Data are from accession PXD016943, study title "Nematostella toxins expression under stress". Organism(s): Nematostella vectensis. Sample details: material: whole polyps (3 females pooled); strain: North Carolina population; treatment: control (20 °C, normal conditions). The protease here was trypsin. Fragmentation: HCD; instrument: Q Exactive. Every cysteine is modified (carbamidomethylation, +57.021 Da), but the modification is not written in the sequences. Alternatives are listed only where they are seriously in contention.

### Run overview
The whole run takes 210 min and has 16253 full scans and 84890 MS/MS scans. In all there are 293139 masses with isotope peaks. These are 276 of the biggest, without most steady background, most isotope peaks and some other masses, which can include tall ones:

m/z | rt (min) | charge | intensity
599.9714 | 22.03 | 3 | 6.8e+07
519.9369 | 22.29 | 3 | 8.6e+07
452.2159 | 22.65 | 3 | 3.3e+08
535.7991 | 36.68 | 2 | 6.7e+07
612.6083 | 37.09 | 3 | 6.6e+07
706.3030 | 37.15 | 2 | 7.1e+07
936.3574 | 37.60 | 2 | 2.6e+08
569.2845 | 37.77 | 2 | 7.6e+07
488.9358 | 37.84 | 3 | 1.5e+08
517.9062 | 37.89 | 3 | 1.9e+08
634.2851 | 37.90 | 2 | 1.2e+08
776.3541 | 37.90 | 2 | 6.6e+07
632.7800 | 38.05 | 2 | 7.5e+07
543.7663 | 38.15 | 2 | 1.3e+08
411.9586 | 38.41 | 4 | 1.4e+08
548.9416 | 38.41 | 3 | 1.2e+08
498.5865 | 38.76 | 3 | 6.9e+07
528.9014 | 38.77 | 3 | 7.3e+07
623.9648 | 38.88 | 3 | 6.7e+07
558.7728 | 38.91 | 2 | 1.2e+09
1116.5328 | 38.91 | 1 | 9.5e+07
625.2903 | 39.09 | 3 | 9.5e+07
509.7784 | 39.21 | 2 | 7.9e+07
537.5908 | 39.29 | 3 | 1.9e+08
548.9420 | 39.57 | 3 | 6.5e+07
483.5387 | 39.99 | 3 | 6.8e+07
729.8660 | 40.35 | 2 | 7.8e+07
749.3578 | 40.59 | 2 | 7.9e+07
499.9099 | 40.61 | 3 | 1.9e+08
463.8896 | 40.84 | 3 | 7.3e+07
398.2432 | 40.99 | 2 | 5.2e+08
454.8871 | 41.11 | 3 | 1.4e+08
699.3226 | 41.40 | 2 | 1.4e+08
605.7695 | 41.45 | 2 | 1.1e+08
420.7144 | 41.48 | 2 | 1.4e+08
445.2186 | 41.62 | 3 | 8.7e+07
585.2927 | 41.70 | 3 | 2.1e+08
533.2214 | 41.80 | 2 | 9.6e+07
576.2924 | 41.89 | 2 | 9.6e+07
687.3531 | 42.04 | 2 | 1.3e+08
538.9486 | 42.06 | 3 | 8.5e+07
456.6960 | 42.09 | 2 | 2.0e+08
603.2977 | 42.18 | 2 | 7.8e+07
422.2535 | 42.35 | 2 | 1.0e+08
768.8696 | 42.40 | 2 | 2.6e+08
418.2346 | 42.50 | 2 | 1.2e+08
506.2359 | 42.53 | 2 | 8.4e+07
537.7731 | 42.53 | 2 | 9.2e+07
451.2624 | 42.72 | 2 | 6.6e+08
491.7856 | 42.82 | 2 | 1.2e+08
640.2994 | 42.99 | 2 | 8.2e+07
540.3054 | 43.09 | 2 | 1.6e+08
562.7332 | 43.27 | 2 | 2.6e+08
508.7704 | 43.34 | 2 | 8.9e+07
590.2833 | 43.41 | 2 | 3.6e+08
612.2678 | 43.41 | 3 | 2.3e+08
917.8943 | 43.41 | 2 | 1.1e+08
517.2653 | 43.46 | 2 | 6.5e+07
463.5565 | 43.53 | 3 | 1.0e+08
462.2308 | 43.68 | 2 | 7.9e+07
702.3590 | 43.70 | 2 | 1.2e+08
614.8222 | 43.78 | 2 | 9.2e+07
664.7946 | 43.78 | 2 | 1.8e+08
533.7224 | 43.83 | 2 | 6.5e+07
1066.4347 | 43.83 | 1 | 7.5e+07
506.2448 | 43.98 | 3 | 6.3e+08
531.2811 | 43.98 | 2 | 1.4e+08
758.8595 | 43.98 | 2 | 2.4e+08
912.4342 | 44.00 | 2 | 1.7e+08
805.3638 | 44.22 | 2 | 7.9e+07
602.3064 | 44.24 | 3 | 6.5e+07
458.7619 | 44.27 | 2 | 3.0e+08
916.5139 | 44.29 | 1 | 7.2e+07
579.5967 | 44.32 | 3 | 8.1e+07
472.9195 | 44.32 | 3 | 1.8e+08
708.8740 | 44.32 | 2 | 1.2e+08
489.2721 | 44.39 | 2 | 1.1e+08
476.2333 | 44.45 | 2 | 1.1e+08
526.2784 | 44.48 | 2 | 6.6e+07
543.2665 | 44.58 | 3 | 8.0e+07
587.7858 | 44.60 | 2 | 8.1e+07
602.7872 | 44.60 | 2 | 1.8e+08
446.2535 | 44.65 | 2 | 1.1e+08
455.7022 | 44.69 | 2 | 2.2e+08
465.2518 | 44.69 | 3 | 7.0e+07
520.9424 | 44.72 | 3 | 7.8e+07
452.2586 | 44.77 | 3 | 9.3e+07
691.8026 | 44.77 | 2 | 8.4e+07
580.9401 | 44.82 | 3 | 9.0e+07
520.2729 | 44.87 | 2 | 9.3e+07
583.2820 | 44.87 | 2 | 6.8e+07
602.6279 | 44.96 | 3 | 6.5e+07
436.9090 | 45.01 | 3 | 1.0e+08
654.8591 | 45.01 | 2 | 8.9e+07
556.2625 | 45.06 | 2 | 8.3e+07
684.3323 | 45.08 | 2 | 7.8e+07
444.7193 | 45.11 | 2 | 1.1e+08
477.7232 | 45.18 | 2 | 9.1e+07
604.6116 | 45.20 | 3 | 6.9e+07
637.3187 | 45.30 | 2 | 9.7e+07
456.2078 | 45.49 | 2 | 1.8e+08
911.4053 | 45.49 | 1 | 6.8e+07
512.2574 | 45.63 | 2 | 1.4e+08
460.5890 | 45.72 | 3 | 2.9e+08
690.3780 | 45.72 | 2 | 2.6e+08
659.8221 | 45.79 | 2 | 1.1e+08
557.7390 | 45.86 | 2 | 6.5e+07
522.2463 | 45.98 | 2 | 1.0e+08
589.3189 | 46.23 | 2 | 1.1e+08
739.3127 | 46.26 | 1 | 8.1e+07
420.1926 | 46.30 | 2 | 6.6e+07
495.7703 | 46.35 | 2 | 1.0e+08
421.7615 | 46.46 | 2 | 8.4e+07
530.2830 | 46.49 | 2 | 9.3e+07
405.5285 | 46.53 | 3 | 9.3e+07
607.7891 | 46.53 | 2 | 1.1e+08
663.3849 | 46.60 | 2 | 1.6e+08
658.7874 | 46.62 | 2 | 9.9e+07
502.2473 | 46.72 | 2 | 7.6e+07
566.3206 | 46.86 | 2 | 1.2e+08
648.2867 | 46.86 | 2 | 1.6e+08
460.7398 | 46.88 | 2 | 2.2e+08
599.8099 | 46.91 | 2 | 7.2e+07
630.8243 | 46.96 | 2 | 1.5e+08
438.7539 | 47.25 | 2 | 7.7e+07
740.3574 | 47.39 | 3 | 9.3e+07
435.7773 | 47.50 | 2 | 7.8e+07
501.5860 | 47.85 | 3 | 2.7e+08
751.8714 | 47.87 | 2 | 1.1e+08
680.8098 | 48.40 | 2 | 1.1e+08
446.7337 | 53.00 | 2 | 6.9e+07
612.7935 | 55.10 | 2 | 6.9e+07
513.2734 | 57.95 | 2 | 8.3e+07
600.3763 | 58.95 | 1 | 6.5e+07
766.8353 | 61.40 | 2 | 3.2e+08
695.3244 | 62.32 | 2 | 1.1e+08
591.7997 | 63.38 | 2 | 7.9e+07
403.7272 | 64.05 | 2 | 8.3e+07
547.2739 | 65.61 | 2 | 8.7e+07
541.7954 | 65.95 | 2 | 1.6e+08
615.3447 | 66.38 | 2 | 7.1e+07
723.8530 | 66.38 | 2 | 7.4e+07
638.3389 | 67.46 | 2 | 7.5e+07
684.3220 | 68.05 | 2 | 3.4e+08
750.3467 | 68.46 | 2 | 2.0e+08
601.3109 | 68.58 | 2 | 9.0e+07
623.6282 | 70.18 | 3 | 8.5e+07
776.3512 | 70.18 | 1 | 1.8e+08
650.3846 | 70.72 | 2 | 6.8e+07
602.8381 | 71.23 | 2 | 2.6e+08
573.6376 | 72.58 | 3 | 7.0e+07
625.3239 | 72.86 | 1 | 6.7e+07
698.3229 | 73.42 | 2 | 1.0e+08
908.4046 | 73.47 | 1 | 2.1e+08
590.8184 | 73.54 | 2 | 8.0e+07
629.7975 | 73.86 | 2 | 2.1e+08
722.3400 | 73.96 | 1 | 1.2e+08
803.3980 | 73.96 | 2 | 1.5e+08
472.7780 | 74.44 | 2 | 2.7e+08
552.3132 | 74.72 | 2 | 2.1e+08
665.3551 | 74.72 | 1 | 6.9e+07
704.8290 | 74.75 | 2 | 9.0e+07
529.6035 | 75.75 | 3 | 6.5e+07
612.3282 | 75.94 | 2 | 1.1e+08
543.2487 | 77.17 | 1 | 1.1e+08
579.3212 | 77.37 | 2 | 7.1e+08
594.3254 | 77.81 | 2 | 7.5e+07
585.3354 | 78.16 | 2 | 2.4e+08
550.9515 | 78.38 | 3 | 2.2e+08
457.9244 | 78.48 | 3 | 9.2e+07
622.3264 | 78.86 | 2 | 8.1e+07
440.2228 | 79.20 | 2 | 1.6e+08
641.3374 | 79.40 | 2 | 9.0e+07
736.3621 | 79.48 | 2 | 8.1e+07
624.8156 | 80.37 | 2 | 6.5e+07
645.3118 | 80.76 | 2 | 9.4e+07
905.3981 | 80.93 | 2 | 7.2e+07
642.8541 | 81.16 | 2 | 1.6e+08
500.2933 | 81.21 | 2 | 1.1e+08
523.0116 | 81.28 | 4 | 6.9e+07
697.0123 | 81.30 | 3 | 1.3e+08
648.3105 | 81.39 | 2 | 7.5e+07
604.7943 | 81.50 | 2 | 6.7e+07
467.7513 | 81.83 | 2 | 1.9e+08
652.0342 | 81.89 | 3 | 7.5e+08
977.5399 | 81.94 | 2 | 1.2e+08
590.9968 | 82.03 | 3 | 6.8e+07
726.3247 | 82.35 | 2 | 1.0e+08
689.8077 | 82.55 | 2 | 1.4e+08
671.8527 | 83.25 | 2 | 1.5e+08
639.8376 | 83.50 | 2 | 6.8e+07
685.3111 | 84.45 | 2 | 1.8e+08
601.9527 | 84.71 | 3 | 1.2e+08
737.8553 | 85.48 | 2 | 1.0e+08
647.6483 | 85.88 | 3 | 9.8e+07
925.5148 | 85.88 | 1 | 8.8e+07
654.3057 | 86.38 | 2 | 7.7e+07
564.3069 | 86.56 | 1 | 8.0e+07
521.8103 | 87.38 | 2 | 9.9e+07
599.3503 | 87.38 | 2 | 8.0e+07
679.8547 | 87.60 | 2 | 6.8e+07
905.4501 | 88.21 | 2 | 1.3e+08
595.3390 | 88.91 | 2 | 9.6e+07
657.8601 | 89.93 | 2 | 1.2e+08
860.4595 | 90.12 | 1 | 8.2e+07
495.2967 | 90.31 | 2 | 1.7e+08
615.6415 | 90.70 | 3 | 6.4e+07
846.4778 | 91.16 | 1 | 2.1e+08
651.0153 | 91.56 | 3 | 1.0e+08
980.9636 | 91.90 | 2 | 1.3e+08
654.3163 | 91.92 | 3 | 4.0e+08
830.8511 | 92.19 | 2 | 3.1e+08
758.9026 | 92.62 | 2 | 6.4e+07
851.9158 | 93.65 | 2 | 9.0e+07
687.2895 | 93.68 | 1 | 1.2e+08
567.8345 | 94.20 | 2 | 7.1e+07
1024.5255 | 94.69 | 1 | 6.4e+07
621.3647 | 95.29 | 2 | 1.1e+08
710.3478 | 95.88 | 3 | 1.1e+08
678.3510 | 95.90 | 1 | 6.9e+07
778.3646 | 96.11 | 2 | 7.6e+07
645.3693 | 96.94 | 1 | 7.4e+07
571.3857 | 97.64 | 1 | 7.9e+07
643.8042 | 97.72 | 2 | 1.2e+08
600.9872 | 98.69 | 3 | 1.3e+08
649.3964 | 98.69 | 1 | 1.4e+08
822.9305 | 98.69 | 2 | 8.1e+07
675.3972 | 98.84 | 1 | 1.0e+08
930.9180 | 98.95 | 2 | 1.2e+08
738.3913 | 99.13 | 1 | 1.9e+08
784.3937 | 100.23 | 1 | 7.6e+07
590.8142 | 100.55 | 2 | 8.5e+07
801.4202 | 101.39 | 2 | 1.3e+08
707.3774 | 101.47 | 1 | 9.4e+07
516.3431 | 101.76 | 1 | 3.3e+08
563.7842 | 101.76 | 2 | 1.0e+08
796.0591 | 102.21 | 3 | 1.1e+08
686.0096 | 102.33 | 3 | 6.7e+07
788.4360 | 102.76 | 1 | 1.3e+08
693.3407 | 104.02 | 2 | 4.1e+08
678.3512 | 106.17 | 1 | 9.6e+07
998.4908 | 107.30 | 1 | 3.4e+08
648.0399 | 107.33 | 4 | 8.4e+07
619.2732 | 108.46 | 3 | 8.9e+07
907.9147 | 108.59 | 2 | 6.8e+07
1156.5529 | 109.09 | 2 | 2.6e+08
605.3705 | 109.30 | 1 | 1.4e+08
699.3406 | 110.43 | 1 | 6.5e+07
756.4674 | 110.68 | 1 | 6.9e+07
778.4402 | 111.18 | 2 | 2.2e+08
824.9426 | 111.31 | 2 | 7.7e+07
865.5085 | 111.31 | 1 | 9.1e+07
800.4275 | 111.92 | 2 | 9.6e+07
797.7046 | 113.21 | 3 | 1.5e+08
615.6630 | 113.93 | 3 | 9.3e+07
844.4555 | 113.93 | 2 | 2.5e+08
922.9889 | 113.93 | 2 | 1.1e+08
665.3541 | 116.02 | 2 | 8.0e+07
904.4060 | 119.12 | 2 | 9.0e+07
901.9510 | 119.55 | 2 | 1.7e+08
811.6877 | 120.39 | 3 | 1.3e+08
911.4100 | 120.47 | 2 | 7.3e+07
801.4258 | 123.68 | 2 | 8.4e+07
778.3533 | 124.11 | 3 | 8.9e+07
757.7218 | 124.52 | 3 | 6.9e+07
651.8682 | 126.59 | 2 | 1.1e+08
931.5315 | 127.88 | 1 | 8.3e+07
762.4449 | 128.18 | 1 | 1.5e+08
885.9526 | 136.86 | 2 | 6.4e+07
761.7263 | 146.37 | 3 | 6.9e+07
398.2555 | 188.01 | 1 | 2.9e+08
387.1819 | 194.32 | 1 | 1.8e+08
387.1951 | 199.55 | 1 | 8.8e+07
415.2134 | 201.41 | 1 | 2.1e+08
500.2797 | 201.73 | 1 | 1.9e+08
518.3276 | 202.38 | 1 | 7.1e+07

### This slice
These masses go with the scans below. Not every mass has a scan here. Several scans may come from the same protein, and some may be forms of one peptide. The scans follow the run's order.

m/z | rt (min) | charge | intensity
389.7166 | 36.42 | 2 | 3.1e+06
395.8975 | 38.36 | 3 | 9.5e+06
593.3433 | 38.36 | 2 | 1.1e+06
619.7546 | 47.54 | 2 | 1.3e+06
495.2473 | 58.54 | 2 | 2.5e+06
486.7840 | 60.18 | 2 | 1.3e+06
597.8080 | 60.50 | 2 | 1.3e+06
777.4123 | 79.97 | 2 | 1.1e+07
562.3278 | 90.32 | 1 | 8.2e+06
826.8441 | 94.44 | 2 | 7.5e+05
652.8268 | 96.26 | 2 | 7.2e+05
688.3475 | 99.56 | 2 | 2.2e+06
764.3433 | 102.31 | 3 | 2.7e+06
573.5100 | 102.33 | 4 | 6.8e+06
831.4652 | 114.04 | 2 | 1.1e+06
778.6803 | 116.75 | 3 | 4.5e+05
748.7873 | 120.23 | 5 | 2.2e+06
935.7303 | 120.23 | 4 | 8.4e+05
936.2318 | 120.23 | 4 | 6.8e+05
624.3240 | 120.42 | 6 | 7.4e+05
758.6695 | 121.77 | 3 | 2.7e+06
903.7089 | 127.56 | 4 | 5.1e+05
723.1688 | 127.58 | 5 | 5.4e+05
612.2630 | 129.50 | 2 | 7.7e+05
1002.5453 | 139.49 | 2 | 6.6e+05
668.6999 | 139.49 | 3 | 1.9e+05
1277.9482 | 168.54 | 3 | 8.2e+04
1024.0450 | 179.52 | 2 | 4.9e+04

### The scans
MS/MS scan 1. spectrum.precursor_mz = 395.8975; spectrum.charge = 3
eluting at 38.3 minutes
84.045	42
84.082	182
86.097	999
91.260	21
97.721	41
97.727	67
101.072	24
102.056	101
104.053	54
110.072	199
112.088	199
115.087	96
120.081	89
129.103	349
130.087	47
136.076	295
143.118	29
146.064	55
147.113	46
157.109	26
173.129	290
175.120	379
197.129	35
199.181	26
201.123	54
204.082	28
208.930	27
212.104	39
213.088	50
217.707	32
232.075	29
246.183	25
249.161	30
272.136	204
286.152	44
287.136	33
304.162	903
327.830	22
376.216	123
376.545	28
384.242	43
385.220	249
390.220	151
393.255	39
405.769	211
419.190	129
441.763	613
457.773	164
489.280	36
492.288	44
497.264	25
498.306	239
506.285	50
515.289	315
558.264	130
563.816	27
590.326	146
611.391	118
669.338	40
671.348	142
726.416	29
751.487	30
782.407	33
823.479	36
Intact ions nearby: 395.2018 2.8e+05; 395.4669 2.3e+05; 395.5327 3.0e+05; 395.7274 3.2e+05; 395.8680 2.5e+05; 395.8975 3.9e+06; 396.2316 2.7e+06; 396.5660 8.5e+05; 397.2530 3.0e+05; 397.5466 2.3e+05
Peptide: RDILLRDER - 99%
Source protein: Alpha actinin (NEMVEDRAFT_v1g206855, A7S4X0)
Labelled peaks: 175.120 y1 +R; 304.162 y2 +E; 419.190 y3 +D; 457.773 y7^2; 515.289 y8^2 +D; 272.136 b2 +RD; 385.220 b3 +I; 498.306 b4 +L; 611.391 b5 +L; 441.763 b7^2 +RD; 506.285 b8^2 +E; 157.109 y1-H2O; 286.152 y2-H2O; 287.136 y2-NH3; 558.264 y4-NH3; 671.348 y5-NH3; 390.220 precursor-NH3^3; 84.045 immonium E-H2O; 86.097 immonium L/I; 102.056 immonium E; 112.088 immonium R-NH3

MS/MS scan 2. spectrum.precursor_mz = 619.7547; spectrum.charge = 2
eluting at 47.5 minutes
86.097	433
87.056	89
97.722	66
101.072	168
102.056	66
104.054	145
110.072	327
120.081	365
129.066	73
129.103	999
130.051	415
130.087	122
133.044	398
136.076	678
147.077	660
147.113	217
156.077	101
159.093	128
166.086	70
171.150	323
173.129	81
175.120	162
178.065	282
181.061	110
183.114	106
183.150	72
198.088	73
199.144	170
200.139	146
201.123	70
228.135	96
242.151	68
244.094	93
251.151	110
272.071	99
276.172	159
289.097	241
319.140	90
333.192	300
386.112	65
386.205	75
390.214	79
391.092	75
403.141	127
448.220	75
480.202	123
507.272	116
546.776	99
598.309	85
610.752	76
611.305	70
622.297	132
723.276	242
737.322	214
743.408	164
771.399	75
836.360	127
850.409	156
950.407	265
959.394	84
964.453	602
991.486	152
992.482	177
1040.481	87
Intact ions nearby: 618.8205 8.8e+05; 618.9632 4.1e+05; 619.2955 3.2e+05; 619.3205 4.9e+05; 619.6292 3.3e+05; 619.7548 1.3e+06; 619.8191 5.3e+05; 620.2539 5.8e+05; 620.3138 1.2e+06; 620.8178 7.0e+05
Peptide: CQNICDDWK - 99%
Source protein: Alpha actinin (NEMVEDRAFT_v1g206855, A7S4X0)
Labelled peaks: 147.113 y1 +K; 333.192 y2 +W; 448.220 y3 +D; 723.276 y5 +CD; 836.360 y6 +I; 950.407 y7 +N; 289.097 b2 +CQ; 403.141 b3 +N; 129.103 y1-H2O; 130.087 y1-NH3; 272.071 b2-NH3; 386.112 b3-NH3; 133.044 a1; 610.752 precursor-H2O^2; 391.092 CDD internal; 86.097 immonium L/I; 87.056 immonium N; 101.072 immonium Q; 159.093 immonium W

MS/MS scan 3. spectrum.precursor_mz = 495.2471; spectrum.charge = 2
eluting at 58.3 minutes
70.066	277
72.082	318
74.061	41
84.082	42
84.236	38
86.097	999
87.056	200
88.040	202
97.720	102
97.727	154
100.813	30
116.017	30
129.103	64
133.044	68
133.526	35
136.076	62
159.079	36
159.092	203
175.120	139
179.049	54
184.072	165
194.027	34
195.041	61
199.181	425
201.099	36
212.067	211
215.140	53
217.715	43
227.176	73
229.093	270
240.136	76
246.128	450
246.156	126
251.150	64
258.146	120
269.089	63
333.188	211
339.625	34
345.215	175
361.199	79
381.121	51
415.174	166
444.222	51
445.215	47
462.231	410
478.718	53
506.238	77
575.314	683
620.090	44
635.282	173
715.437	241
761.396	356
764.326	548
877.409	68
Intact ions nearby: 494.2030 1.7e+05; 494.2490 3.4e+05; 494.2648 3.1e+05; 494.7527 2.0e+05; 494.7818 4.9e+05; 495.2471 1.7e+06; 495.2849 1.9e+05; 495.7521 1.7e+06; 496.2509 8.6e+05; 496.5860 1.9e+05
Peptide: NNWLESAR - 99%
Source protein: Alpha actinin (NEMVEDRAFT_v1g206855, A7S4X0)
Labelled peaks: 175.120 y1 +R; 246.156 y2 +A; 333.188 y3 +S; 462.231 y4 +E; 575.314 y5 +L; 761.396 y6 +W; 229.093 b2 +NN; 415.174 b3 +W; 444.222 y4-H2O; 212.067 b2-NH3; 87.056 a1; 201.099 a2; 86.097 immonium L/I; 159.092 immonium W

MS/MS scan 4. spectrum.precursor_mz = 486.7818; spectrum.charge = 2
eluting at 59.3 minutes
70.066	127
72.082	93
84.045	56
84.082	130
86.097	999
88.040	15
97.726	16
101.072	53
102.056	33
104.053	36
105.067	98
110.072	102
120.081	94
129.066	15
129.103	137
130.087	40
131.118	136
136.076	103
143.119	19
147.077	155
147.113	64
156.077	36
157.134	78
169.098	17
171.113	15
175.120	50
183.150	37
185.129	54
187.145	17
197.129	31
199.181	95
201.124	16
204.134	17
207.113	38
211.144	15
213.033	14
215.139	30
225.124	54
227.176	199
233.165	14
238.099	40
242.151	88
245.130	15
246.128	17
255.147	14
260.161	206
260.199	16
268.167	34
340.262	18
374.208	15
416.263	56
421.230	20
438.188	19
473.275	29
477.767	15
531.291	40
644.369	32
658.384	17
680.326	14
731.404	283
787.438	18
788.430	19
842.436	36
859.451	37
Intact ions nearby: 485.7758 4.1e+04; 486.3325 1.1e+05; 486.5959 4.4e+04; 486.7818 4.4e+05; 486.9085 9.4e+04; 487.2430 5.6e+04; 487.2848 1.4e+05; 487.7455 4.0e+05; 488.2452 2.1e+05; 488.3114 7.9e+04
Peptide: LQSLDQLR - 99%
Source protein: Alpha actinin (NEMVEDRAFT_v1g206855, A7S4X0)
Labelled peaks: 175.120 y1 +R; 416.263 y3 +QL; 531.291 y4 +D; 644.369 y5 +L; 731.404 y6 +S; 242.151 b2 +LQ; 842.436 y7-NH3; 421.230 y7-H2O^2; 225.124 b2-NH3; 477.767 precursor-H2O^2; 84.045 immonium Q-NH3; 86.097 immonium L/I; 88.040 immonium D; 101.072 immonium Q

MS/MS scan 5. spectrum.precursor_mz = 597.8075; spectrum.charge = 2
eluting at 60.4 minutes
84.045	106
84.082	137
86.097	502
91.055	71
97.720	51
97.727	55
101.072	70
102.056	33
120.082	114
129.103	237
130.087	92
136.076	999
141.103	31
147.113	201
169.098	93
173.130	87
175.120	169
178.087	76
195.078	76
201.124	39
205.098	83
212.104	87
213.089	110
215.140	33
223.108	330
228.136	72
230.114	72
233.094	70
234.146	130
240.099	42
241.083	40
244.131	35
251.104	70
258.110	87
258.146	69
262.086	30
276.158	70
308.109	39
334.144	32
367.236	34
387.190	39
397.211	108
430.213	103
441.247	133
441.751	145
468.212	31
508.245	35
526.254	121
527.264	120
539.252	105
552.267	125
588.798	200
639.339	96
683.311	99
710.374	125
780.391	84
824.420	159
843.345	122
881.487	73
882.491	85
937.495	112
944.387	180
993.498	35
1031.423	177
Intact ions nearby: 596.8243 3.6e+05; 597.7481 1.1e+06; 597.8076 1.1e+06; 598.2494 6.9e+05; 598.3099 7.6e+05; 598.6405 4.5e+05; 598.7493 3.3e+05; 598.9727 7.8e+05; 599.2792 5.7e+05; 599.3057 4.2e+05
Peptide: QELNALEYSK - 99%
Source protein: Alpha actinin (NEMVEDRAFT_v1g206855, A7S4X0)
Labelled peaks: 147.113 y1 +K; 234.146 y2 +S; 397.211 y3 +Y; 526.254 y4 +E; 639.339 y5 +L; 710.374 y6 +A; 824.420 y7 +N; 258.110 b2 +QE; 129.103 y1-H2O; 130.087 y1-NH3; 508.245 y4-H2O; 240.099 b2-H2O; 241.083 b2-NH3; 468.212 b4-NH3; 539.252 b5-NH3; 780.391 b7-H2O; 101.072 a1; 230.114 a2; 588.798 precursor-H2O^2; 223.108 YS-CO internal; 228.136 LN internal; 233.094 YS-H2O internal; 251.104 YS internal; 84.045 immonium E-H2O; 84.082 immonium K-NH3; 86.097 immonium L/I; 102.056 immonium E; 136.076 immonium Y

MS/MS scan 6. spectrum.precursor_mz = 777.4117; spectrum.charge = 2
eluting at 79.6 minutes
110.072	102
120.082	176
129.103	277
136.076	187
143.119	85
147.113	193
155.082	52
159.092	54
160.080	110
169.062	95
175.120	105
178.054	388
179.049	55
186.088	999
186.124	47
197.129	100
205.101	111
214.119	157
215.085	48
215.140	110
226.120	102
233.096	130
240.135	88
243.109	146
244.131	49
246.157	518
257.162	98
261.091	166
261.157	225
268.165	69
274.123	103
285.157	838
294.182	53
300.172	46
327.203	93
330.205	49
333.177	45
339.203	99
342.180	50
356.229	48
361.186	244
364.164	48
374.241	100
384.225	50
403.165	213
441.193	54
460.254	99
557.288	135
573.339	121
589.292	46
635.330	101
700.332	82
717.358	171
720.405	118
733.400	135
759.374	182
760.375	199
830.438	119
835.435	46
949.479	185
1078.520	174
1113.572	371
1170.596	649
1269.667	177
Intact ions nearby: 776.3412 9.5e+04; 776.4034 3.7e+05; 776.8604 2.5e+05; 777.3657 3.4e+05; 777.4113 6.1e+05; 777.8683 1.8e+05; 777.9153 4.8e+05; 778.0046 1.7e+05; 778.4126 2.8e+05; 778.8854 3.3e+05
Peptide: ANVVGPWIQQQGEK - 99%
Source protein: Alpha actinin (NEMVEDRAFT_v1g206855, A7S4X0)
Labelled peaks: 147.113 y1 +K; 333.177 y3 +GE; 589.292 y5 +QQ; 717.358 y6 +Q; 830.438 y7 +I; 1113.572 y9 +PW; 557.288 y9^2; 1170.596 y10 +G; 1269.667 y11 +V; 635.330 y11^2; 186.088 b2 +AN; 285.157 b3 +V; 384.225 b4 +V; 129.103 y1-H2O; 700.332 y6-NH3; 169.062 b2-NH3; 257.162 a3; 356.229 a4; 155.082 GP internal; 186.124 NV-CO internal; 214.119 NV internal; 300.172 WI internal; 159.092 immonium W

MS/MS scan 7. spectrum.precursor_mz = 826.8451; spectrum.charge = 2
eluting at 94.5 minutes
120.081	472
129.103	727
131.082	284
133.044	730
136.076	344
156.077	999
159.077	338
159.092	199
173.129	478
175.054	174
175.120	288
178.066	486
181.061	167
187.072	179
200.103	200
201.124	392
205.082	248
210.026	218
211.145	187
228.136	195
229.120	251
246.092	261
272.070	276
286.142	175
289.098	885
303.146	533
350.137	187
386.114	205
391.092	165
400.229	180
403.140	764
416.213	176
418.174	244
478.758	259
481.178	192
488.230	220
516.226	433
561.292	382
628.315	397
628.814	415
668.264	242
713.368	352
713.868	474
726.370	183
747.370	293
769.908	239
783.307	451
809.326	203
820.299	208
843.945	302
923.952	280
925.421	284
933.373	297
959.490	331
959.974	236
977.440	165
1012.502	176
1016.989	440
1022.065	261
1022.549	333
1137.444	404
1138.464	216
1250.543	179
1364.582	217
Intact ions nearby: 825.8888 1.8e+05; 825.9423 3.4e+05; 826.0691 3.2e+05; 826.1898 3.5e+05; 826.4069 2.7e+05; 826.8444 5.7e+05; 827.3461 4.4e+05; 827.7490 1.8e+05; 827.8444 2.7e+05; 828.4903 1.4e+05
Against scan 2, this peptide measures about 414.18 Da heavier. Shared peaks include that scan's b2 and b3. Moved by the same mass: that scan's y1 to 561.292 (y5 here), y2 to 747.370 (y6 here), y5 to 1137.444 (y9 here), y6 to 1250.543 (y10 here), y7 to 1364.582 (y11 here).
Peptide: CQNICDDWKDLGE - 99%
Source protein: Alpha actinin (NEMVEDRAFT_v1g206855, A7S4X0)
Labelled peaks: 205.082 y2 +GE; 561.292 y5 +KDL; 747.370 y6 +W; 1137.444 y9 +CDD; 1250.543 y10 +I; 1364.582 y11 +N; 289.098 b2 +CQ; 403.140 b3 +N; 516.226 b4 +I; 668.264 b10^2; 187.072 y2-H2O; 272.070 b2-NH3; 386.114 b3-NH3; 133.044 a1; 488.230 a4; 286.142 DLG internal; 391.092 CDD internal; 159.092 immonium W

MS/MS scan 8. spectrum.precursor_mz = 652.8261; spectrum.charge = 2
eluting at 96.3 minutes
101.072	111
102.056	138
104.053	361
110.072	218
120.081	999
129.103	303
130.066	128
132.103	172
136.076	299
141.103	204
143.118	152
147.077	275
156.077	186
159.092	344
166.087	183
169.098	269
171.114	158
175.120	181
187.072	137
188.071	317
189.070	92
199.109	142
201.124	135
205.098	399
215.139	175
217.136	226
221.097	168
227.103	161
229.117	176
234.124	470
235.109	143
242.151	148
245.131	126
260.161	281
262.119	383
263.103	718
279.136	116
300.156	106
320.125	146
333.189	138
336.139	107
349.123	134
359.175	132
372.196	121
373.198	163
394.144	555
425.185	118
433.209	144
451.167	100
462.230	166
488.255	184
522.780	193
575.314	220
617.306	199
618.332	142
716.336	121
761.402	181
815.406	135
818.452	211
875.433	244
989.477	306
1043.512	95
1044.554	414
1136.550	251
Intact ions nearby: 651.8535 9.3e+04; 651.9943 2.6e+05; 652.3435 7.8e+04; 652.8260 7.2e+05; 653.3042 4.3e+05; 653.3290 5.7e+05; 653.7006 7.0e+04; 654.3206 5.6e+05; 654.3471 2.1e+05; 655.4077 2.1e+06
Compared with scan 3, the neutral mass is about 315.16 Da heavier. The peaks in common include that scan's y1, y3, y4, y5 and y6.
Peptide: APFNNWLESAR - 99%
Source protein: Alpha actinin (NEMVEDRAFT_v1g206855, A7S4X0)
Labelled peaks: 175.120 y1 +R; 333.189 y3 +SA; 462.230 y4 +E; 575.314 y5 +L; 761.402 y6 +W; 875.433 y7 +N; 989.477 y8 +N; 1136.550 y9 +F; 617.306 y10^2 +P; 169.098 b2 +AP; 372.196 y6-H2O^2; 141.103 a2; 359.175 PFN internal; 102.056 immonium E; 120.081 immonium F; 159.092 immonium W

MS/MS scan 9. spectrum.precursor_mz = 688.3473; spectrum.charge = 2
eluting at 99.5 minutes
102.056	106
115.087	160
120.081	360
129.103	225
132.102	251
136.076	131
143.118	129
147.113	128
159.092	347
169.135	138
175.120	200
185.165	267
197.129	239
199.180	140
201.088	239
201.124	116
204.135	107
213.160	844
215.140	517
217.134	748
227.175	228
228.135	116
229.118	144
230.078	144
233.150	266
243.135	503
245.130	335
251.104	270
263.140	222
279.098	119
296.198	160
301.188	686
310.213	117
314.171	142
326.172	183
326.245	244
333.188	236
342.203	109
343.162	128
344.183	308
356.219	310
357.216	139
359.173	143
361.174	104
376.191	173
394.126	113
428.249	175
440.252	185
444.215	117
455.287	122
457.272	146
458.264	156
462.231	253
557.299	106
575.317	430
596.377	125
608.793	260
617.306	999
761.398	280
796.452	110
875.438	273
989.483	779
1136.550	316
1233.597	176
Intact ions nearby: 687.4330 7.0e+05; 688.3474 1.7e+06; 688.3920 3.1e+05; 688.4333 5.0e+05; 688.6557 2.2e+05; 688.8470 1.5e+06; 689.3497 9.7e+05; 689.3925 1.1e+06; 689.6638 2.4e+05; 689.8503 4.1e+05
Compared with scan 8, the neutral mass is about 71.04 Da heavier. Recurring here: scan 8's y3, y4, y5, y6, y7, y8, y9 and y10^2.
Peptide: AAPFNNWLESAR - 99%
Source protein: Alpha actinin (NEMVEDRAFT_v1g206855, A7S4X0)
Labelled peaks: 175.120 y1 +R; 333.188 y3 +SA; 462.231 y4 +E; 575.317 y5 +L; 761.398 y6 +W; 875.438 y7 +N; 989.483 y8 +N; 1136.550 y9 +F; 1233.597 y10 +P; 617.306 y10^2; 608.793 y10-NH3^2; 115.087 a2; 359.173 PFN internal; 102.056 immonium E; 120.081 immonium F; 159.092 immonium W

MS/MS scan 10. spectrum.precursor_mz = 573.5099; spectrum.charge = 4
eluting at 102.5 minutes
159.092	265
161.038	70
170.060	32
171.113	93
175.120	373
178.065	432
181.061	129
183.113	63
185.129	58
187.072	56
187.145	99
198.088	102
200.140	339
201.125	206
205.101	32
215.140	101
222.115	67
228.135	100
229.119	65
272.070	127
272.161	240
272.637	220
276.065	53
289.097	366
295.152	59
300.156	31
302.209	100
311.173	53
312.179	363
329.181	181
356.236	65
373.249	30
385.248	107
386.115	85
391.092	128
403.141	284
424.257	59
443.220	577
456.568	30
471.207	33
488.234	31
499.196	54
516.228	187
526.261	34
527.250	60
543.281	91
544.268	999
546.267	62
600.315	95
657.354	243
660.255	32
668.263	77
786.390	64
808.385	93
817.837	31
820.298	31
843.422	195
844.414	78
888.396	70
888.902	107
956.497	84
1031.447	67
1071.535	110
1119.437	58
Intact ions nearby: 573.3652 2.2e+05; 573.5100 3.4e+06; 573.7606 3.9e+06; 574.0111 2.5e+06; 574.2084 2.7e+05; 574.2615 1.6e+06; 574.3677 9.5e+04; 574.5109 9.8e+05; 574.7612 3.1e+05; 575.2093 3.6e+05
Relative to scan 7, the neutral mass is about 638.33 Da heavier. Recurring here: that scan's b2, b3, b4 and b10^2. Moved by the same mass: that scan's y2 to 843.422 (y7 here).
Peptide: CQNICDDWKDLGELTMHR - 99%
Source protein: Alpha actinin (NEMVEDRAFT_v1g206855, A7S4X0)
Labelled peaks: 175.120 y1 +R; 312.179 y2 +H; 443.220 y3 +M; 222.115 y3^2; 544.268 y4 +T; 272.637 y4^2; 657.354 y5 +L; 329.181 y5^2; 786.390 y6 +E; 843.422 y7 +G; 956.497 y8 +L; 1071.535 y9 +D; 600.315 y10^2 +K; 808.385 y13^2 +DDW; 888.396 y14^2 +C; 289.097 b2 +CQ; 403.141 b3 +N; 516.228 b4 +I; 668.263 b10^2; 817.837 b13^2 +LGE; 295.152 y2-NH3; 526.261 y4-H2O; 272.070 b2-NH3; 386.115 b3-NH3; 499.196 b4-NH3; 488.234 a4; 171.113 LG internal; 187.072 GE internal; 187.145 LT-CO internal; 200.140 NI-CO internal; 201.125 DL-CO internal; 215.140 LT internal; 228.135 NI internal; 229.119 DL internal; 276.065 CD internal; 300.156 LGE internal; 391.092 CDD internal; 159.092 immonium W; 888.902 y14^2+i

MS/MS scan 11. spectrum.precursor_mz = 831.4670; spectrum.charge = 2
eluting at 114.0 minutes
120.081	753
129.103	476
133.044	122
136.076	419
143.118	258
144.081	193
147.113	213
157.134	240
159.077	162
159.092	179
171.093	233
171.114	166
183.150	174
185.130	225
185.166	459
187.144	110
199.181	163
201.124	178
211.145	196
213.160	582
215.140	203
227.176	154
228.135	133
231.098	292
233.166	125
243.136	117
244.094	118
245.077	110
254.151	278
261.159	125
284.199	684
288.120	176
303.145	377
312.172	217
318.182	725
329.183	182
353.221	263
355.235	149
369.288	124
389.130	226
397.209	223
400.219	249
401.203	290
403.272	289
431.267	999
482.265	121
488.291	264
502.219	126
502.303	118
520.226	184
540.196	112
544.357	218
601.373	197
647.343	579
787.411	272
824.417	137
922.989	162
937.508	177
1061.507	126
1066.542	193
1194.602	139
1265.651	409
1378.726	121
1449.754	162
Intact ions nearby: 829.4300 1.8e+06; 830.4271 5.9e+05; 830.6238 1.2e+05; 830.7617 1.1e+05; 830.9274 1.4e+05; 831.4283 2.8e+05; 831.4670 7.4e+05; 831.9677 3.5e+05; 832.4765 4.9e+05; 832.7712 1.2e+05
Relative to scan 5, the neutral mass is about 467.32 Da heavier. Shared peaks include that scan's y1, y3 and y7.
Peptide: IVAIAQELNALEYSK - 99%
Source protein: Alpha actinin (NEMVEDRAFT_v1g206855, A7S4X0)
Labelled peaks: 147.113 y1 +K; 397.209 y3 +YS; 824.417 y7; 937.508 y8 +L; 1066.542 y9 +E; 1194.602 y10 +Q; 1265.651 y11 +A; 1378.726 y12 +I; 1449.754 y13 +A; 213.160 b2 +IV; 284.199 b3 +A; 129.103 y1-H2O; 185.166 a2; 355.235 VAIA internal; 136.076 immonium Y

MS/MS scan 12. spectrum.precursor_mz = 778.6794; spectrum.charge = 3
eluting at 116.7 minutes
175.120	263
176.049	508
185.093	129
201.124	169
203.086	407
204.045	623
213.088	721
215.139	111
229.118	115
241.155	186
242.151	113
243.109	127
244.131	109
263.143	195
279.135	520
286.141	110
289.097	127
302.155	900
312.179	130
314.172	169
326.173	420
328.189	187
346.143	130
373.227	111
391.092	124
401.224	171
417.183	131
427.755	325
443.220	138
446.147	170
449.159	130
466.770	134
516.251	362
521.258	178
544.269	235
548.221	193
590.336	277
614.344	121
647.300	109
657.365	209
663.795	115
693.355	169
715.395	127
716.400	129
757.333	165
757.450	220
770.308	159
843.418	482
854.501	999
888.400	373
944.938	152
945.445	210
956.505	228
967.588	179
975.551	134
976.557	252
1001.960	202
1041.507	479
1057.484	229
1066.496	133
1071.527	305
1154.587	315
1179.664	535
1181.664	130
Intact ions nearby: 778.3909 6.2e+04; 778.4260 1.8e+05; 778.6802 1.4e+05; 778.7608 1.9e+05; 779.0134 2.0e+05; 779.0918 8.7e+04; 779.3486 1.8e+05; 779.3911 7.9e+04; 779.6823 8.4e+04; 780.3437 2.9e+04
Against scan 10, this peptide measures about 43.01 Da heavier. Shared peaks include that scan's y1, y2, y3, y4, y7, y8, y9 and y14^2. Shifted by that mass: scan 10's b3 to 446.147.
Peptide: [Carbamyl]-CQNICDDWKDLGELTMHR - 85%
Source protein: Alpha actinin (NEMVEDRAFT_v1g206855, A7S4X0)
Labelled peaks: 175.120 y1 +R; 312.179 y2 +H; 443.220 y3 +M; 544.269 y4 +T; 843.418 y7 +GEL; 956.505 y8 +L; 1071.527 y9 +D; 693.355 y11^2 +WK; 888.400 y14^2 +CDD; 944.938 y15^2 +I; 1001.960 y16^2 +N; 204.045 b1 +[Carbamyl]-C; 446.147 b3 +QN; 1057.484 y17-NH3^2; 176.049 a1; 286.141 DLG internal; 391.092 CDD internal; 945.445 y15^2+i

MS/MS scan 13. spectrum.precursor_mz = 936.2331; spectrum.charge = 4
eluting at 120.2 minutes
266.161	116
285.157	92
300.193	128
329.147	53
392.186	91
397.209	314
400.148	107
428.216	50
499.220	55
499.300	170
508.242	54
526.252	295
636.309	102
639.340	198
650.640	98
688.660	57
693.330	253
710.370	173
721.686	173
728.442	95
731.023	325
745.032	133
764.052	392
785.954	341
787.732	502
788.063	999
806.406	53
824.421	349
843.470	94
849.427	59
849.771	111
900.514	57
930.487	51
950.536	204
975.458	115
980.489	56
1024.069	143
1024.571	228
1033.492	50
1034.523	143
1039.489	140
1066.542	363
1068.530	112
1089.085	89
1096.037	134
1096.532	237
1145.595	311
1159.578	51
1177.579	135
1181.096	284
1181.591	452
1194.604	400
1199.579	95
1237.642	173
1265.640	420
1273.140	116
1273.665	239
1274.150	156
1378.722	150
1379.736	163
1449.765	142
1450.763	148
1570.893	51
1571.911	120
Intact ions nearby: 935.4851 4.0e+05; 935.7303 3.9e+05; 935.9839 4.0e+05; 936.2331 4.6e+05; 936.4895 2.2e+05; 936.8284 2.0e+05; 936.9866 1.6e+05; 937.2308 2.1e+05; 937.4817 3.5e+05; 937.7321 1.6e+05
Peptide: KHEAFESDLAAHQDRVDQIVAIAQELNALEYSK selected as M+3 - 90%
Source protein: Alpha actinin (NEMVEDRAFT_v1g206855, A7S4X0)
Labelled peaks: 397.209 y3 +YSK; 526.252 y4 +E; 639.340 y5 +L; 710.370 y6 +A; 824.421 y7 +N; 1066.542 y9 +EL; 1194.604 y10 +Q; 1265.640 y11 +A; 1378.722 y12 +I; 1449.765 y13 +A; 266.161 b2 +KH; 1199.579 b11; 975.458 b17^2; 650.640 b17^3; 1039.489 b18^2 +Q; 693.330 b18^3; 1096.037 b19^2 +I; 731.023 b19^3; 764.052 b20^3 +V; 1181.096 b21^2 +A; 787.732 b21^3; 1237.642 b22^2 +I; 1273.140 b23^2 +A; 508.242 y4-H2O; 806.406 y7-H2O; 1177.579 y10-NH3; 329.147 AQE internal; 428.216 ELNA internal; 788.063 b21^3+i; 1096.532 b19^2+i; 1181.591 b21^2+i; 1379.736 y12+i; 1450.763 y13+i

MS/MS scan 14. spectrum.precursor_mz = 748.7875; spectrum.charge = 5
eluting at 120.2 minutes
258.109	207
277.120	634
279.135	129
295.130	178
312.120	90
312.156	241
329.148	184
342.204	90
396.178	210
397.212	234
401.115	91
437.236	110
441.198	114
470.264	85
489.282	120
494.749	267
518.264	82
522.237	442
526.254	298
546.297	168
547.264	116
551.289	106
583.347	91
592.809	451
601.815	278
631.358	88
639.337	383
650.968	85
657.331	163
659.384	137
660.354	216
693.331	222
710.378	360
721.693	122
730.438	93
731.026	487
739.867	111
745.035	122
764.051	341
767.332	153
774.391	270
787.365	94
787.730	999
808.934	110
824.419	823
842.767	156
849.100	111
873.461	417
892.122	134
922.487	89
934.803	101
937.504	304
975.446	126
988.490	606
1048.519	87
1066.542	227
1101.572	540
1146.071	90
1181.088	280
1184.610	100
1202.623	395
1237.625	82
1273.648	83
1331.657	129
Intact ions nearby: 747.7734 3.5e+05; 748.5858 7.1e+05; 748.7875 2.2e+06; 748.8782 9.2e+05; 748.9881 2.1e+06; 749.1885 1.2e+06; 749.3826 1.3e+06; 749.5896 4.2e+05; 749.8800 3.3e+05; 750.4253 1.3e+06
Peptide: KHEAFESDLAAHQDRVDQIVAIAQELNALEYSK selected as M+1 - 85%
Source protein: Alpha actinin (NEMVEDRAFT_v1g206855, A7S4X0)
Labelled peaks: 397.212 y3 +YSK; 526.254 y4 +E; 639.337 y5 +L; 710.378 y6 +A; 824.419 y7 +N; 937.504 y8 +L; 1066.542 y9 +E; 693.331 b18^3; 731.026 b19^3 +I; 764.051 b20^3 +V; 1181.088 b21^2 +A; 787.730 b21^3; 1237.625 b22^2 +I; 849.100 b23^3 +A; 934.803 b25^3 +QE; 329.148 AQE internal

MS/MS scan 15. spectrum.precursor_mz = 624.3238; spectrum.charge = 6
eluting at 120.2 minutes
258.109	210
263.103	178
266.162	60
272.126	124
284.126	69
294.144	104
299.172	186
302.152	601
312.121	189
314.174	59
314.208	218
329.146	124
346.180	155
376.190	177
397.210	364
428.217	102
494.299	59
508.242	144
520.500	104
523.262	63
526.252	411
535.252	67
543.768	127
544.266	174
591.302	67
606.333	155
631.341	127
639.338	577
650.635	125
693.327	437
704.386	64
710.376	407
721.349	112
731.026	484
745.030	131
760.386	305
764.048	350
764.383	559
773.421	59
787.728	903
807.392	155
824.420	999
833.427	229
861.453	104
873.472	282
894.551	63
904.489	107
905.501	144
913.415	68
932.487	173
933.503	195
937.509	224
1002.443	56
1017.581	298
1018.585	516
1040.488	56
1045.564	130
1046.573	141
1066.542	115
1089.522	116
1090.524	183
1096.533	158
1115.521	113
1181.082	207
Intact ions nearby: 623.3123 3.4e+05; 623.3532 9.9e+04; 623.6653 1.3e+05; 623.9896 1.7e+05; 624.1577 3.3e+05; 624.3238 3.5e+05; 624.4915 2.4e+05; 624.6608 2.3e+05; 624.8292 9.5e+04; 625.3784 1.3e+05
Peptide: KHEAFESDLAAHQDRVDQIVAIAQELNALEYSK selected as M+2 - 85%
Source protein: Alpha actinin (NEMVEDRAFT_v1g206855, A7S4X0)
Labelled peaks: 397.210 y3 +YSK; 526.252 y4 +E; 639.338 y5 +L; 710.376 y6 +A; 824.420 y7 +N; 937.509 y8 +L; 1066.542 y9 +E; 266.162 b2 +KH; 693.327 b18^3; 731.026 b19^3 +I; 764.048 b20^3 +V; 1181.082 b21^2 +A; 787.728 b21^3; 508.242 y4-H2O; 807.392 y7-NH3; 258.109 QE internal; 299.172 LNA internal; 314.174 ALE internal; 329.146 AQE internal; 428.217 ELNA internal; 764.383 b20^3+i

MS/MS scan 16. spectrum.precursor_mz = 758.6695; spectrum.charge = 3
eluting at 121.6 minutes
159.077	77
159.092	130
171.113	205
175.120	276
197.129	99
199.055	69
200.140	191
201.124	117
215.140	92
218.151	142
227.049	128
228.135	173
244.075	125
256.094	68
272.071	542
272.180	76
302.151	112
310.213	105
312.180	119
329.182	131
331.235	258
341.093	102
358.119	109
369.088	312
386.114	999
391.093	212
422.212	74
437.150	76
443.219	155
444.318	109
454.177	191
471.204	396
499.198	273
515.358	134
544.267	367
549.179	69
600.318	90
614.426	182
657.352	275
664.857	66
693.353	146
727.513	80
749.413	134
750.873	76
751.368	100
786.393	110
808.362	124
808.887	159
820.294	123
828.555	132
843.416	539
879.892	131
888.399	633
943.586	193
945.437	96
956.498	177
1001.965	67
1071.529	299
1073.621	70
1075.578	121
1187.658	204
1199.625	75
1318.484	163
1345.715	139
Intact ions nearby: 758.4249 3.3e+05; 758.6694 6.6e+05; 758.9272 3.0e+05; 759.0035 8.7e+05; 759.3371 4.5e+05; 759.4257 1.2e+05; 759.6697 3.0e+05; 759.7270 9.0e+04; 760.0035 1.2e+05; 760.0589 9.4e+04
Compared with scan 10, the neutral mass is about 17.02 Da lighter. The peaks in common include scan 10's y5, y5^2, y6, y7, y8, y9, y10^2 and y14^2. Shifted by that mass: scan 10's b2 to 272.071, b3 to 386.114, b4 to 499.198.
Peptide: CQ[Ammonia-loss]NICDDWKDLGELTMHR - 90%
Source protein: Alpha actinin (NEMVEDRAFT_v1g206855, A7S4X0)
Labelled peaks: 175.120 y1 +R; 312.180 y2 +H; 443.219 y3 +M; 544.267 y4 +T; 657.352 y5 +L; 329.182 y5^2; 786.393 y6 +E; 843.416 y7 +G; 422.212 y7^2; 956.498 y8 +L; 1071.529 y9 +D; 1199.625 y10 +K; 600.318 y10^2; 693.353 y11^2 +W; 750.873 y12^2 +D; 888.399 y14^2 +CD; 1001.965 y16^2 +NI; 272.071 b2 +CQ[Ammonia-loss]; 386.114 b3 +N; 499.198 b4 +I; 1318.484 b10; 879.892 y14-NH3^2; 369.088 b3-NH3; 244.075 a2; 358.119 a3; 471.204 a4; 171.113 LG internal; 197.129 LT-H2O internal; 200.140 NI-CO internal; 215.140 LT internal; 228.135 NI internal; 391.093 CDD internal; 159.092 immonium W; 751.368 y12^2+i

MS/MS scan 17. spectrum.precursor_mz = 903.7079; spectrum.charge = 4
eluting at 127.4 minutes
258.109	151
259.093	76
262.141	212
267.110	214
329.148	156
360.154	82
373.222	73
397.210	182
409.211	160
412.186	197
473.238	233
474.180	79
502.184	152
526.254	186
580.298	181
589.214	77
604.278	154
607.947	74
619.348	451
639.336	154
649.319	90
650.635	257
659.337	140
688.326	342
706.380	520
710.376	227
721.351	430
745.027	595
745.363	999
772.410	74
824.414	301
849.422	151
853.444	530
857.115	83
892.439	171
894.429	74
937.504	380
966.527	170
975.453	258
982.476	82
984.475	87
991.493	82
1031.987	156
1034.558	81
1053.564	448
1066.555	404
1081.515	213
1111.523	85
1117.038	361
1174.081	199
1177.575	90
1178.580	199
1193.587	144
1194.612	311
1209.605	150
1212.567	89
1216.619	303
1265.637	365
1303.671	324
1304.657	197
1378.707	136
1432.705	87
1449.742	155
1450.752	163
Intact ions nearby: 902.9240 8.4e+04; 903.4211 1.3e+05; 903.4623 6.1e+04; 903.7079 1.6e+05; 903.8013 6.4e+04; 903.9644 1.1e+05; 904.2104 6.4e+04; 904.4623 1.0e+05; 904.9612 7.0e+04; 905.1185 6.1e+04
Peptide: HEAFESDLAAHQDRVDQIVAIAQELNALEYSK selected as M+1 - 90%
Source protein: Alpha actinin (NEMVEDRAFT_v1g206855, A7S4X0)
Labelled peaks: 397.210 y3 +YSK; 526.254 y4 +E; 639.336 y5 +L; 710.376 y6 +A; 824.414 y7 +N; 937.504 y8 +L; 1066.555 y9 +E; 1194.612 y10 +Q; 1265.637 y11 +A; 1378.707 y12 +I; 1449.742 y13 +A; 267.110 b2 +HE; 607.947 b16^3; 975.453 b17^2 +Q; 650.635 b17^3; 1031.987 b18^2 +I; 688.326 b18^3; 1081.515 b19^2 +V; 721.351 b19^3; 1117.038 b20^2 +A; 745.027 b20^3; 991.493 b27^3; 1177.575 y10-NH3; 258.109 QE internal; 329.148 AQE internal; 745.363 b20^3+i; 1178.580 y10-NH3+i; 1450.752 y13+i

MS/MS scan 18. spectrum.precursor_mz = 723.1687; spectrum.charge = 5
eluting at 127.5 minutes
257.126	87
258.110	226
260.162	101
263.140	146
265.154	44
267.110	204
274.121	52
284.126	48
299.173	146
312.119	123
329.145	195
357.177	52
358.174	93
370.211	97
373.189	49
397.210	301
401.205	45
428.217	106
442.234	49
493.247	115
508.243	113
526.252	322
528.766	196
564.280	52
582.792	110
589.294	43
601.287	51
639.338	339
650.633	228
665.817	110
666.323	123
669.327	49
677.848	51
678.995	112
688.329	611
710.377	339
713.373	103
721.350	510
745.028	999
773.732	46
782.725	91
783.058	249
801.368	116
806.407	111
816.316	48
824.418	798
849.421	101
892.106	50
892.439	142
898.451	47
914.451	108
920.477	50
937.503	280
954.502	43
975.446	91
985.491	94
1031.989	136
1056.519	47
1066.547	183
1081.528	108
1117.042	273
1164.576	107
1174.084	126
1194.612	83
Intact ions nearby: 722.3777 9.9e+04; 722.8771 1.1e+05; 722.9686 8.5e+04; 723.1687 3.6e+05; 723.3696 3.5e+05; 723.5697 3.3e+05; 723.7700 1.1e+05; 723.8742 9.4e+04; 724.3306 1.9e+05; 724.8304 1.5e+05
Peptide: HEAFESDLAAHQDRVDQIVAIAQELNALEYSK selected as M+1 - 90%
Source protein: Alpha actinin (NEMVEDRAFT_v1g206855, A7S4X0)
Labelled peaks: 397.210 y3 +YSK; 526.252 y4 +E; 639.338 y5 +L; 710.377 y6 +A; 824.418 y7 +N; 937.503 y8 +L; 1066.547 y9 +E; 1194.612 y10 +Q; 267.110 b2 +HE; 816.316 b7; 975.446 b17^2; 650.633 b17^3; 1031.989 b18^2 +I; 688.329 b18^3; 1081.528 b19^2 +V; 721.350 b19^3; 1117.042 b20^2 +A; 745.028 b20^3; 782.725 b21^3 +I; 806.407 b22^3 +A; 892.106 b24^3 +QE; 508.243 y4-H2O; 920.477 y8-NH3; 589.294 y10-NH3^2; 1164.576 b21-H2O^2; 258.110 QE internal; 299.173 LNA internal; 329.145 AQE internal; 357.177 DQI internal; 428.217 ELNA internal; 442.234 IAQE internal; 783.058 b21^3+i; 892.439 b24^3+i

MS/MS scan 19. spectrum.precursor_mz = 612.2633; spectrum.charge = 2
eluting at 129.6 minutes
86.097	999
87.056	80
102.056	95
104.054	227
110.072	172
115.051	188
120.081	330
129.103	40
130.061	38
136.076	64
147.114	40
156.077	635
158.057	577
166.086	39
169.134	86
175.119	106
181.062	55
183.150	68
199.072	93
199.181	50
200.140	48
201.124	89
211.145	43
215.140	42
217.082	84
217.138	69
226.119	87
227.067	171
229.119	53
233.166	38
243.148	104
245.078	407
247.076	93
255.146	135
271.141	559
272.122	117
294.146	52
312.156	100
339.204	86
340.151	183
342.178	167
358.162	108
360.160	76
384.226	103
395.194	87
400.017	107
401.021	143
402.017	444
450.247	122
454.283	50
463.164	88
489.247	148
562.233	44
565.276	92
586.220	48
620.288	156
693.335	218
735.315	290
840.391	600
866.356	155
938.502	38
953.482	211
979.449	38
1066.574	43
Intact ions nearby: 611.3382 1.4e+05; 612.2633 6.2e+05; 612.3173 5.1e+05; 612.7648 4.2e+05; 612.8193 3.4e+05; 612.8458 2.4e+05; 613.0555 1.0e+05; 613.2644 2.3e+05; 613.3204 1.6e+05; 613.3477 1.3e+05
Peptide: EDLMDMFSVH - 99%
Source protein: Alpha actinin (NEMVEDRAFT_v1g206855, A7S4X0)
Labelled peaks: 156.077 y1 +H; 255.146 y2 +V; 342.178 y3 +S; 489.247 y4 +F; 620.288 y5 +M; 735.315 y6 +D; 866.356 y7 +M; 979.449 y8 +L; 245.078 b2 +ED; 358.162 b3 +L; 227.067 b2-H2O; 340.151 b3-H2O; 586.220 b5-H2O; 102.056 a1; 217.082 a2; 201.124 DL-CO internal; 229.119 DL internal; 247.076 MD internal; 360.160 DLM internal; 86.097 immonium L/I; 104.054 immonium M; 110.072 immonium H; 120.081 immonium F

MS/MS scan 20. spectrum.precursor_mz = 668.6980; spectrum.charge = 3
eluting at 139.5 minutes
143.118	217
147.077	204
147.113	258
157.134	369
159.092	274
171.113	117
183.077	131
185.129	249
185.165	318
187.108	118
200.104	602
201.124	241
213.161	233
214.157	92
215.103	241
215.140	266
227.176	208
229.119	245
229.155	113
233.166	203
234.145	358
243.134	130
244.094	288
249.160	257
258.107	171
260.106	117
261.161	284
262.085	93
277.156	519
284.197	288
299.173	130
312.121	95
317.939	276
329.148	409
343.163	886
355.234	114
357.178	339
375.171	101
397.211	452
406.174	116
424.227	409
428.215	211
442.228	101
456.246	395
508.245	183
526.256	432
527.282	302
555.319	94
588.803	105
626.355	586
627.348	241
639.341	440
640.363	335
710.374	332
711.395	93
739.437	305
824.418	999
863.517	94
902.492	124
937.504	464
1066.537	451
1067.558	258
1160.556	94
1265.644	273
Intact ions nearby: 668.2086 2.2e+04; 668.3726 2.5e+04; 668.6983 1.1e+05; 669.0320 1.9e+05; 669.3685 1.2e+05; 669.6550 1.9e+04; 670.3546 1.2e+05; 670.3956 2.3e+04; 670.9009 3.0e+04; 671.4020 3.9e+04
Against scan 11, this peptide measures about 342.15 Da heavier. The peaks in common include scan 11's y1, y3, y7, y8, y9 and y11. Moved by the same mass: scan 11's b2 to 555.319 (b5 here), b3 to 626.355 (b6 here).
Peptide: VDQIVAIAQELNALEYSK - 99%
Source protein: Alpha actinin (NEMVEDRAFT_v1g206855, A7S4X0)
Labelled peaks: 147.113 y1 +K; 234.145 y2 +S; 397.211 y3 +Y; 526.256 y4 +E; 639.341 y5 +L; 710.374 y6 +A; 824.418 y7 +N; 937.504 y8 +L; 1066.537 y9 +E; 1265.644 y11 +AQ; 215.103 b2 +VD; 343.163 b3 +Q; 456.246 b4 +I; 555.319 b5 +V; 626.355 b6 +A; 739.437 b7 +I; 508.245 y4-H2O; 588.803 y10-H2O^2; 187.108 a2; 143.118 VA-CO internal; 157.134 AI-CO internal; 171.113 VA internal; 185.129 AI internal; 185.165 IV-CO internal; 200.104 AQ internal; 213.161 IV internal; 215.140 EL-CO internal; 243.134 EL internal; 244.094 DQ internal; 258.107 QE internal; 284.197 IVA internal; 299.173 LNA internal; 329.148 AQE internal; 355.234 VAIA internal; 357.178 DQI internal; 428.215 ELNA internal; 442.228 IAQE internal

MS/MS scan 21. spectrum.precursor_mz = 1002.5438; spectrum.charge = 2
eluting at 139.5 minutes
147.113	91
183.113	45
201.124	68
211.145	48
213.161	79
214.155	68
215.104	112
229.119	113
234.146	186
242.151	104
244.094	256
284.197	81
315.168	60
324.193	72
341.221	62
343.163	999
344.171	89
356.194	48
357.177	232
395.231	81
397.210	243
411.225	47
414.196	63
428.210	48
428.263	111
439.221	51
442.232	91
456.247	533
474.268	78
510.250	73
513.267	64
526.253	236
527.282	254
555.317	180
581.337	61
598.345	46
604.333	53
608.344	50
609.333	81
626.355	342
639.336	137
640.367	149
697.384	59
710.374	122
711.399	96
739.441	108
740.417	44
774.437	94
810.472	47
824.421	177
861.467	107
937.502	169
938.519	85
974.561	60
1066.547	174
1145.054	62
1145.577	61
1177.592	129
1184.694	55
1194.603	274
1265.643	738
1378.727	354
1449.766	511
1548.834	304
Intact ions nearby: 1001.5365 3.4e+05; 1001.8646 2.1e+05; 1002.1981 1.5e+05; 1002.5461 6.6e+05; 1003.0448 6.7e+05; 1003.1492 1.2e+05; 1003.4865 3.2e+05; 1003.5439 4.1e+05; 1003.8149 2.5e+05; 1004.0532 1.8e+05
The same neutral mass as scan 20, at another charge and at about the same time. Shared peaks include scan 20's y3, y4, y5, y6, y7, y8, y9 and y11.
Peptide: VDQIVAIAQELNALEYSK - 99%
Source protein: Alpha actinin (NEMVEDRAFT_v1g206855, A7S4X0)
Labelled peaks: 147.113 y1 +K; 234.146 y2 +S; 397.210 y3 +Y; 526.253 y4 +E; 639.336 y5 +L; 710.374 y6 +A; 824.421 y7 +N; 937.502 y8 +L; 1066.547 y9 +E; 1194.603 y10 +Q; 1265.643 y11 +A; 1378.727 y12 +I; 1449.766 y13 +A; 1548.834 y14 +V; 215.104 b2 +VD; 343.163 b3 +Q; 456.247 b4 +I; 555.317 b5 +V; 626.355 b6 +A; 739.441 b7 +I; 810.472 b8 +A; 439.221 b4-NH3; 608.344 b6-H2O; 609.333 b6-NH3; 315.168 a3; 213.161 IV internal; 214.155 QI-CO internal; 242.151 QI internal; 244.094 DQ internal; 284.197 IVA internal; 341.221 QIV internal; 357.177 DQI internal; 442.232 IAQE internal

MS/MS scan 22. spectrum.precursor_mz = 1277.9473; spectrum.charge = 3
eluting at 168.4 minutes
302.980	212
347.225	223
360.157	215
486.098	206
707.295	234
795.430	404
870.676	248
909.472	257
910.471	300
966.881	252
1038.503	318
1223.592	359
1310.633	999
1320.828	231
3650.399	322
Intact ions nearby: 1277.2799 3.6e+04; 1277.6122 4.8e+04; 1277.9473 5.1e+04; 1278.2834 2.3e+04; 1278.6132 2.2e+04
Peptide: ENMPAAQAEYNSIMDIAVQIESLSGQENPYTSLSK selected as M+3 - 45% / EN[Deamidated]MPAAQAEYNSIMDIAVQIESLSGQENPYTSLSK selected as M+2 - 5% / ENMPAAQAEYN[Deamidated]SIMDIAVQIESLSGQENPYTSLSK selected as M+2 - 5%
A deamidated peptide is hard to tell from a heavier isotope of the unmodified one.
Source protein: Alpha actinin (NEMVEDRAFT_v1g206855, A7S4X0), if the peptide is right
Labelled peaks (first sequence): 347.225 y3 +LSK; 795.430 y7; 909.472 y8 +N; 1038.503 y9 +E; 1223.592 y11 +GQ; 1310.633 y12 +S; 910.471 y8+i

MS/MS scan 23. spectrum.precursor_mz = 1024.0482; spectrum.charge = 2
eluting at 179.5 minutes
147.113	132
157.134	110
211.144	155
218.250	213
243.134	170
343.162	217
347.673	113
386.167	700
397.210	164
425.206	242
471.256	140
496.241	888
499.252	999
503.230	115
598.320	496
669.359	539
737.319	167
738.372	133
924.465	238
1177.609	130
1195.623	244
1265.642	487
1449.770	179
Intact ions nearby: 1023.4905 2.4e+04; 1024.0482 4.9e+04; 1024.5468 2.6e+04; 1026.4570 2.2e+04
Peptide: [Carbamyl]-VDQIVAIAQELNALEYSK - 40%
Source protein: Alpha actinin (NEMVEDRAFT_v1g206855, A7S4X0), if the peptide is right
Labelled peaks: 147.113 y1 +K; 397.210 y3 +YS; 1265.642 y11; 1449.770 y13 +AI; 386.167 b3 +[Carbamyl]-VDQ; 499.252 b4 +I; 598.320 b5 +V; 669.359 b6 +A; 471.256 a4; 243.134 EL internal

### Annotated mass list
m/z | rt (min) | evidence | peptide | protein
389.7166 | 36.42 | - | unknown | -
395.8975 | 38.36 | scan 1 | RDILLRDER | Alpha actinin (A7S4X0)
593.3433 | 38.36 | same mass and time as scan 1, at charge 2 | RDILLRDER | Alpha actinin (A7S4X0)
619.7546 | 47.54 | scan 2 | CQNICDDWK | Alpha actinin (A7S4X0)
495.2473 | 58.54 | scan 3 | NNWLESAR | Alpha actinin (A7S4X0)
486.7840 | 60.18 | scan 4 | LQSLDQLR | Alpha actinin (A7S4X0)
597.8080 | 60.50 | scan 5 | QELNALEYSK | Alpha actinin (A7S4X0)
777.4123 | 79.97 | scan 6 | ANVVGPWIQQQGEK | Alpha actinin (A7S4X0)
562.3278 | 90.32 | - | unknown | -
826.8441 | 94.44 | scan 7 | CQNICDDWKDLGE | Alpha actinin (A7S4X0)
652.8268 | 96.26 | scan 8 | APFNNWLESAR | Alpha actinin (A7S4X0)
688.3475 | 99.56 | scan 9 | AAPFNNWLESAR | Alpha actinin (A7S4X0)
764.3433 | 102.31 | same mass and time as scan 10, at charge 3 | CQNICDDWKDLGELTMHR | Alpha actinin (A7S4X0)
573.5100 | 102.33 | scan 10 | CQNICDDWKDLGELTMHR | Alpha actinin (A7S4X0)
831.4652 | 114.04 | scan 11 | IVAIAQELNALEYSK | Alpha actinin (A7S4X0)
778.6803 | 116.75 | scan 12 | [Carbamyl]-CQNICDDWKDLGELTMHR | Alpha actinin (A7S4X0)
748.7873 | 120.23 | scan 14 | KHEAFESDLAAHQDRVDQIVAIAQELNALEYSK selected as M+1 | Alpha actinin (A7S4X0)
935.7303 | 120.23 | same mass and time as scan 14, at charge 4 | KHEAFESDLAAHQDRVDQIVAIAQELNALEYSK selected as M+1 | Alpha actinin (A7S4X0)
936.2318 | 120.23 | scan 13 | KHEAFESDLAAHQDRVDQIVAIAQELNALEYSK selected as M+3 | Alpha actinin (A7S4X0)
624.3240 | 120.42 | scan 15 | KHEAFESDLAAHQDRVDQIVAIAQELNALEYSK selected as M+2 | Alpha actinin (A7S4X0)
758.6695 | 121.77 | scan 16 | CQ[Ammonia-loss]NICDDWKDLGELTMHR | Alpha actinin (A7S4X0)
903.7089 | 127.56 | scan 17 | HEAFESDLAAHQDRVDQIVAIAQELNALEYSK selected as M+1 | Alpha actinin (A7S4X0)
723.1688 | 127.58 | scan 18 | HEAFESDLAAHQDRVDQIVAIAQELNALEYSK selected as M+1 | Alpha actinin (A7S4X0)
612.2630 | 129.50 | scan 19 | EDLMDMFSVH | Alpha actinin (A7S4X0)
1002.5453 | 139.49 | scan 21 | VDQIVAIAQELNALEYSK | Alpha actinin (A7S4X0)
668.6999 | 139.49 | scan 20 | VDQIVAIAQELNALEYSK | Alpha actinin (A7S4X0)
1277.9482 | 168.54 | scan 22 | ENMPAAQAEYNSIMDIAVQIESLSGQENPYTSLSK selected as M+3 (only a guess) | Alpha actinin (A7S4X0), if the peptide is right
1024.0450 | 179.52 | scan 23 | [Carbamyl]-VDQIVAIAQELNALEYSK (only a guess) | Alpha actinin (A7S4X0), if the peptide is right

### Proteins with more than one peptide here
- Scans 1, 2, 3, 4, 5, 6, 7, 8, 9, 10, 11, 12, 13, 14, 15, 16, 17, 18, 19, 20 and 21: 15 peptides of Alpha actinin (NEMVEDRAFT_v1g206855, A7S4X0). These scans cover residues 432-464, 472-489, 500-507, 514-535, 618-626 and 643-656 of its 896 residues. Scans 22 and 23 may belong here too.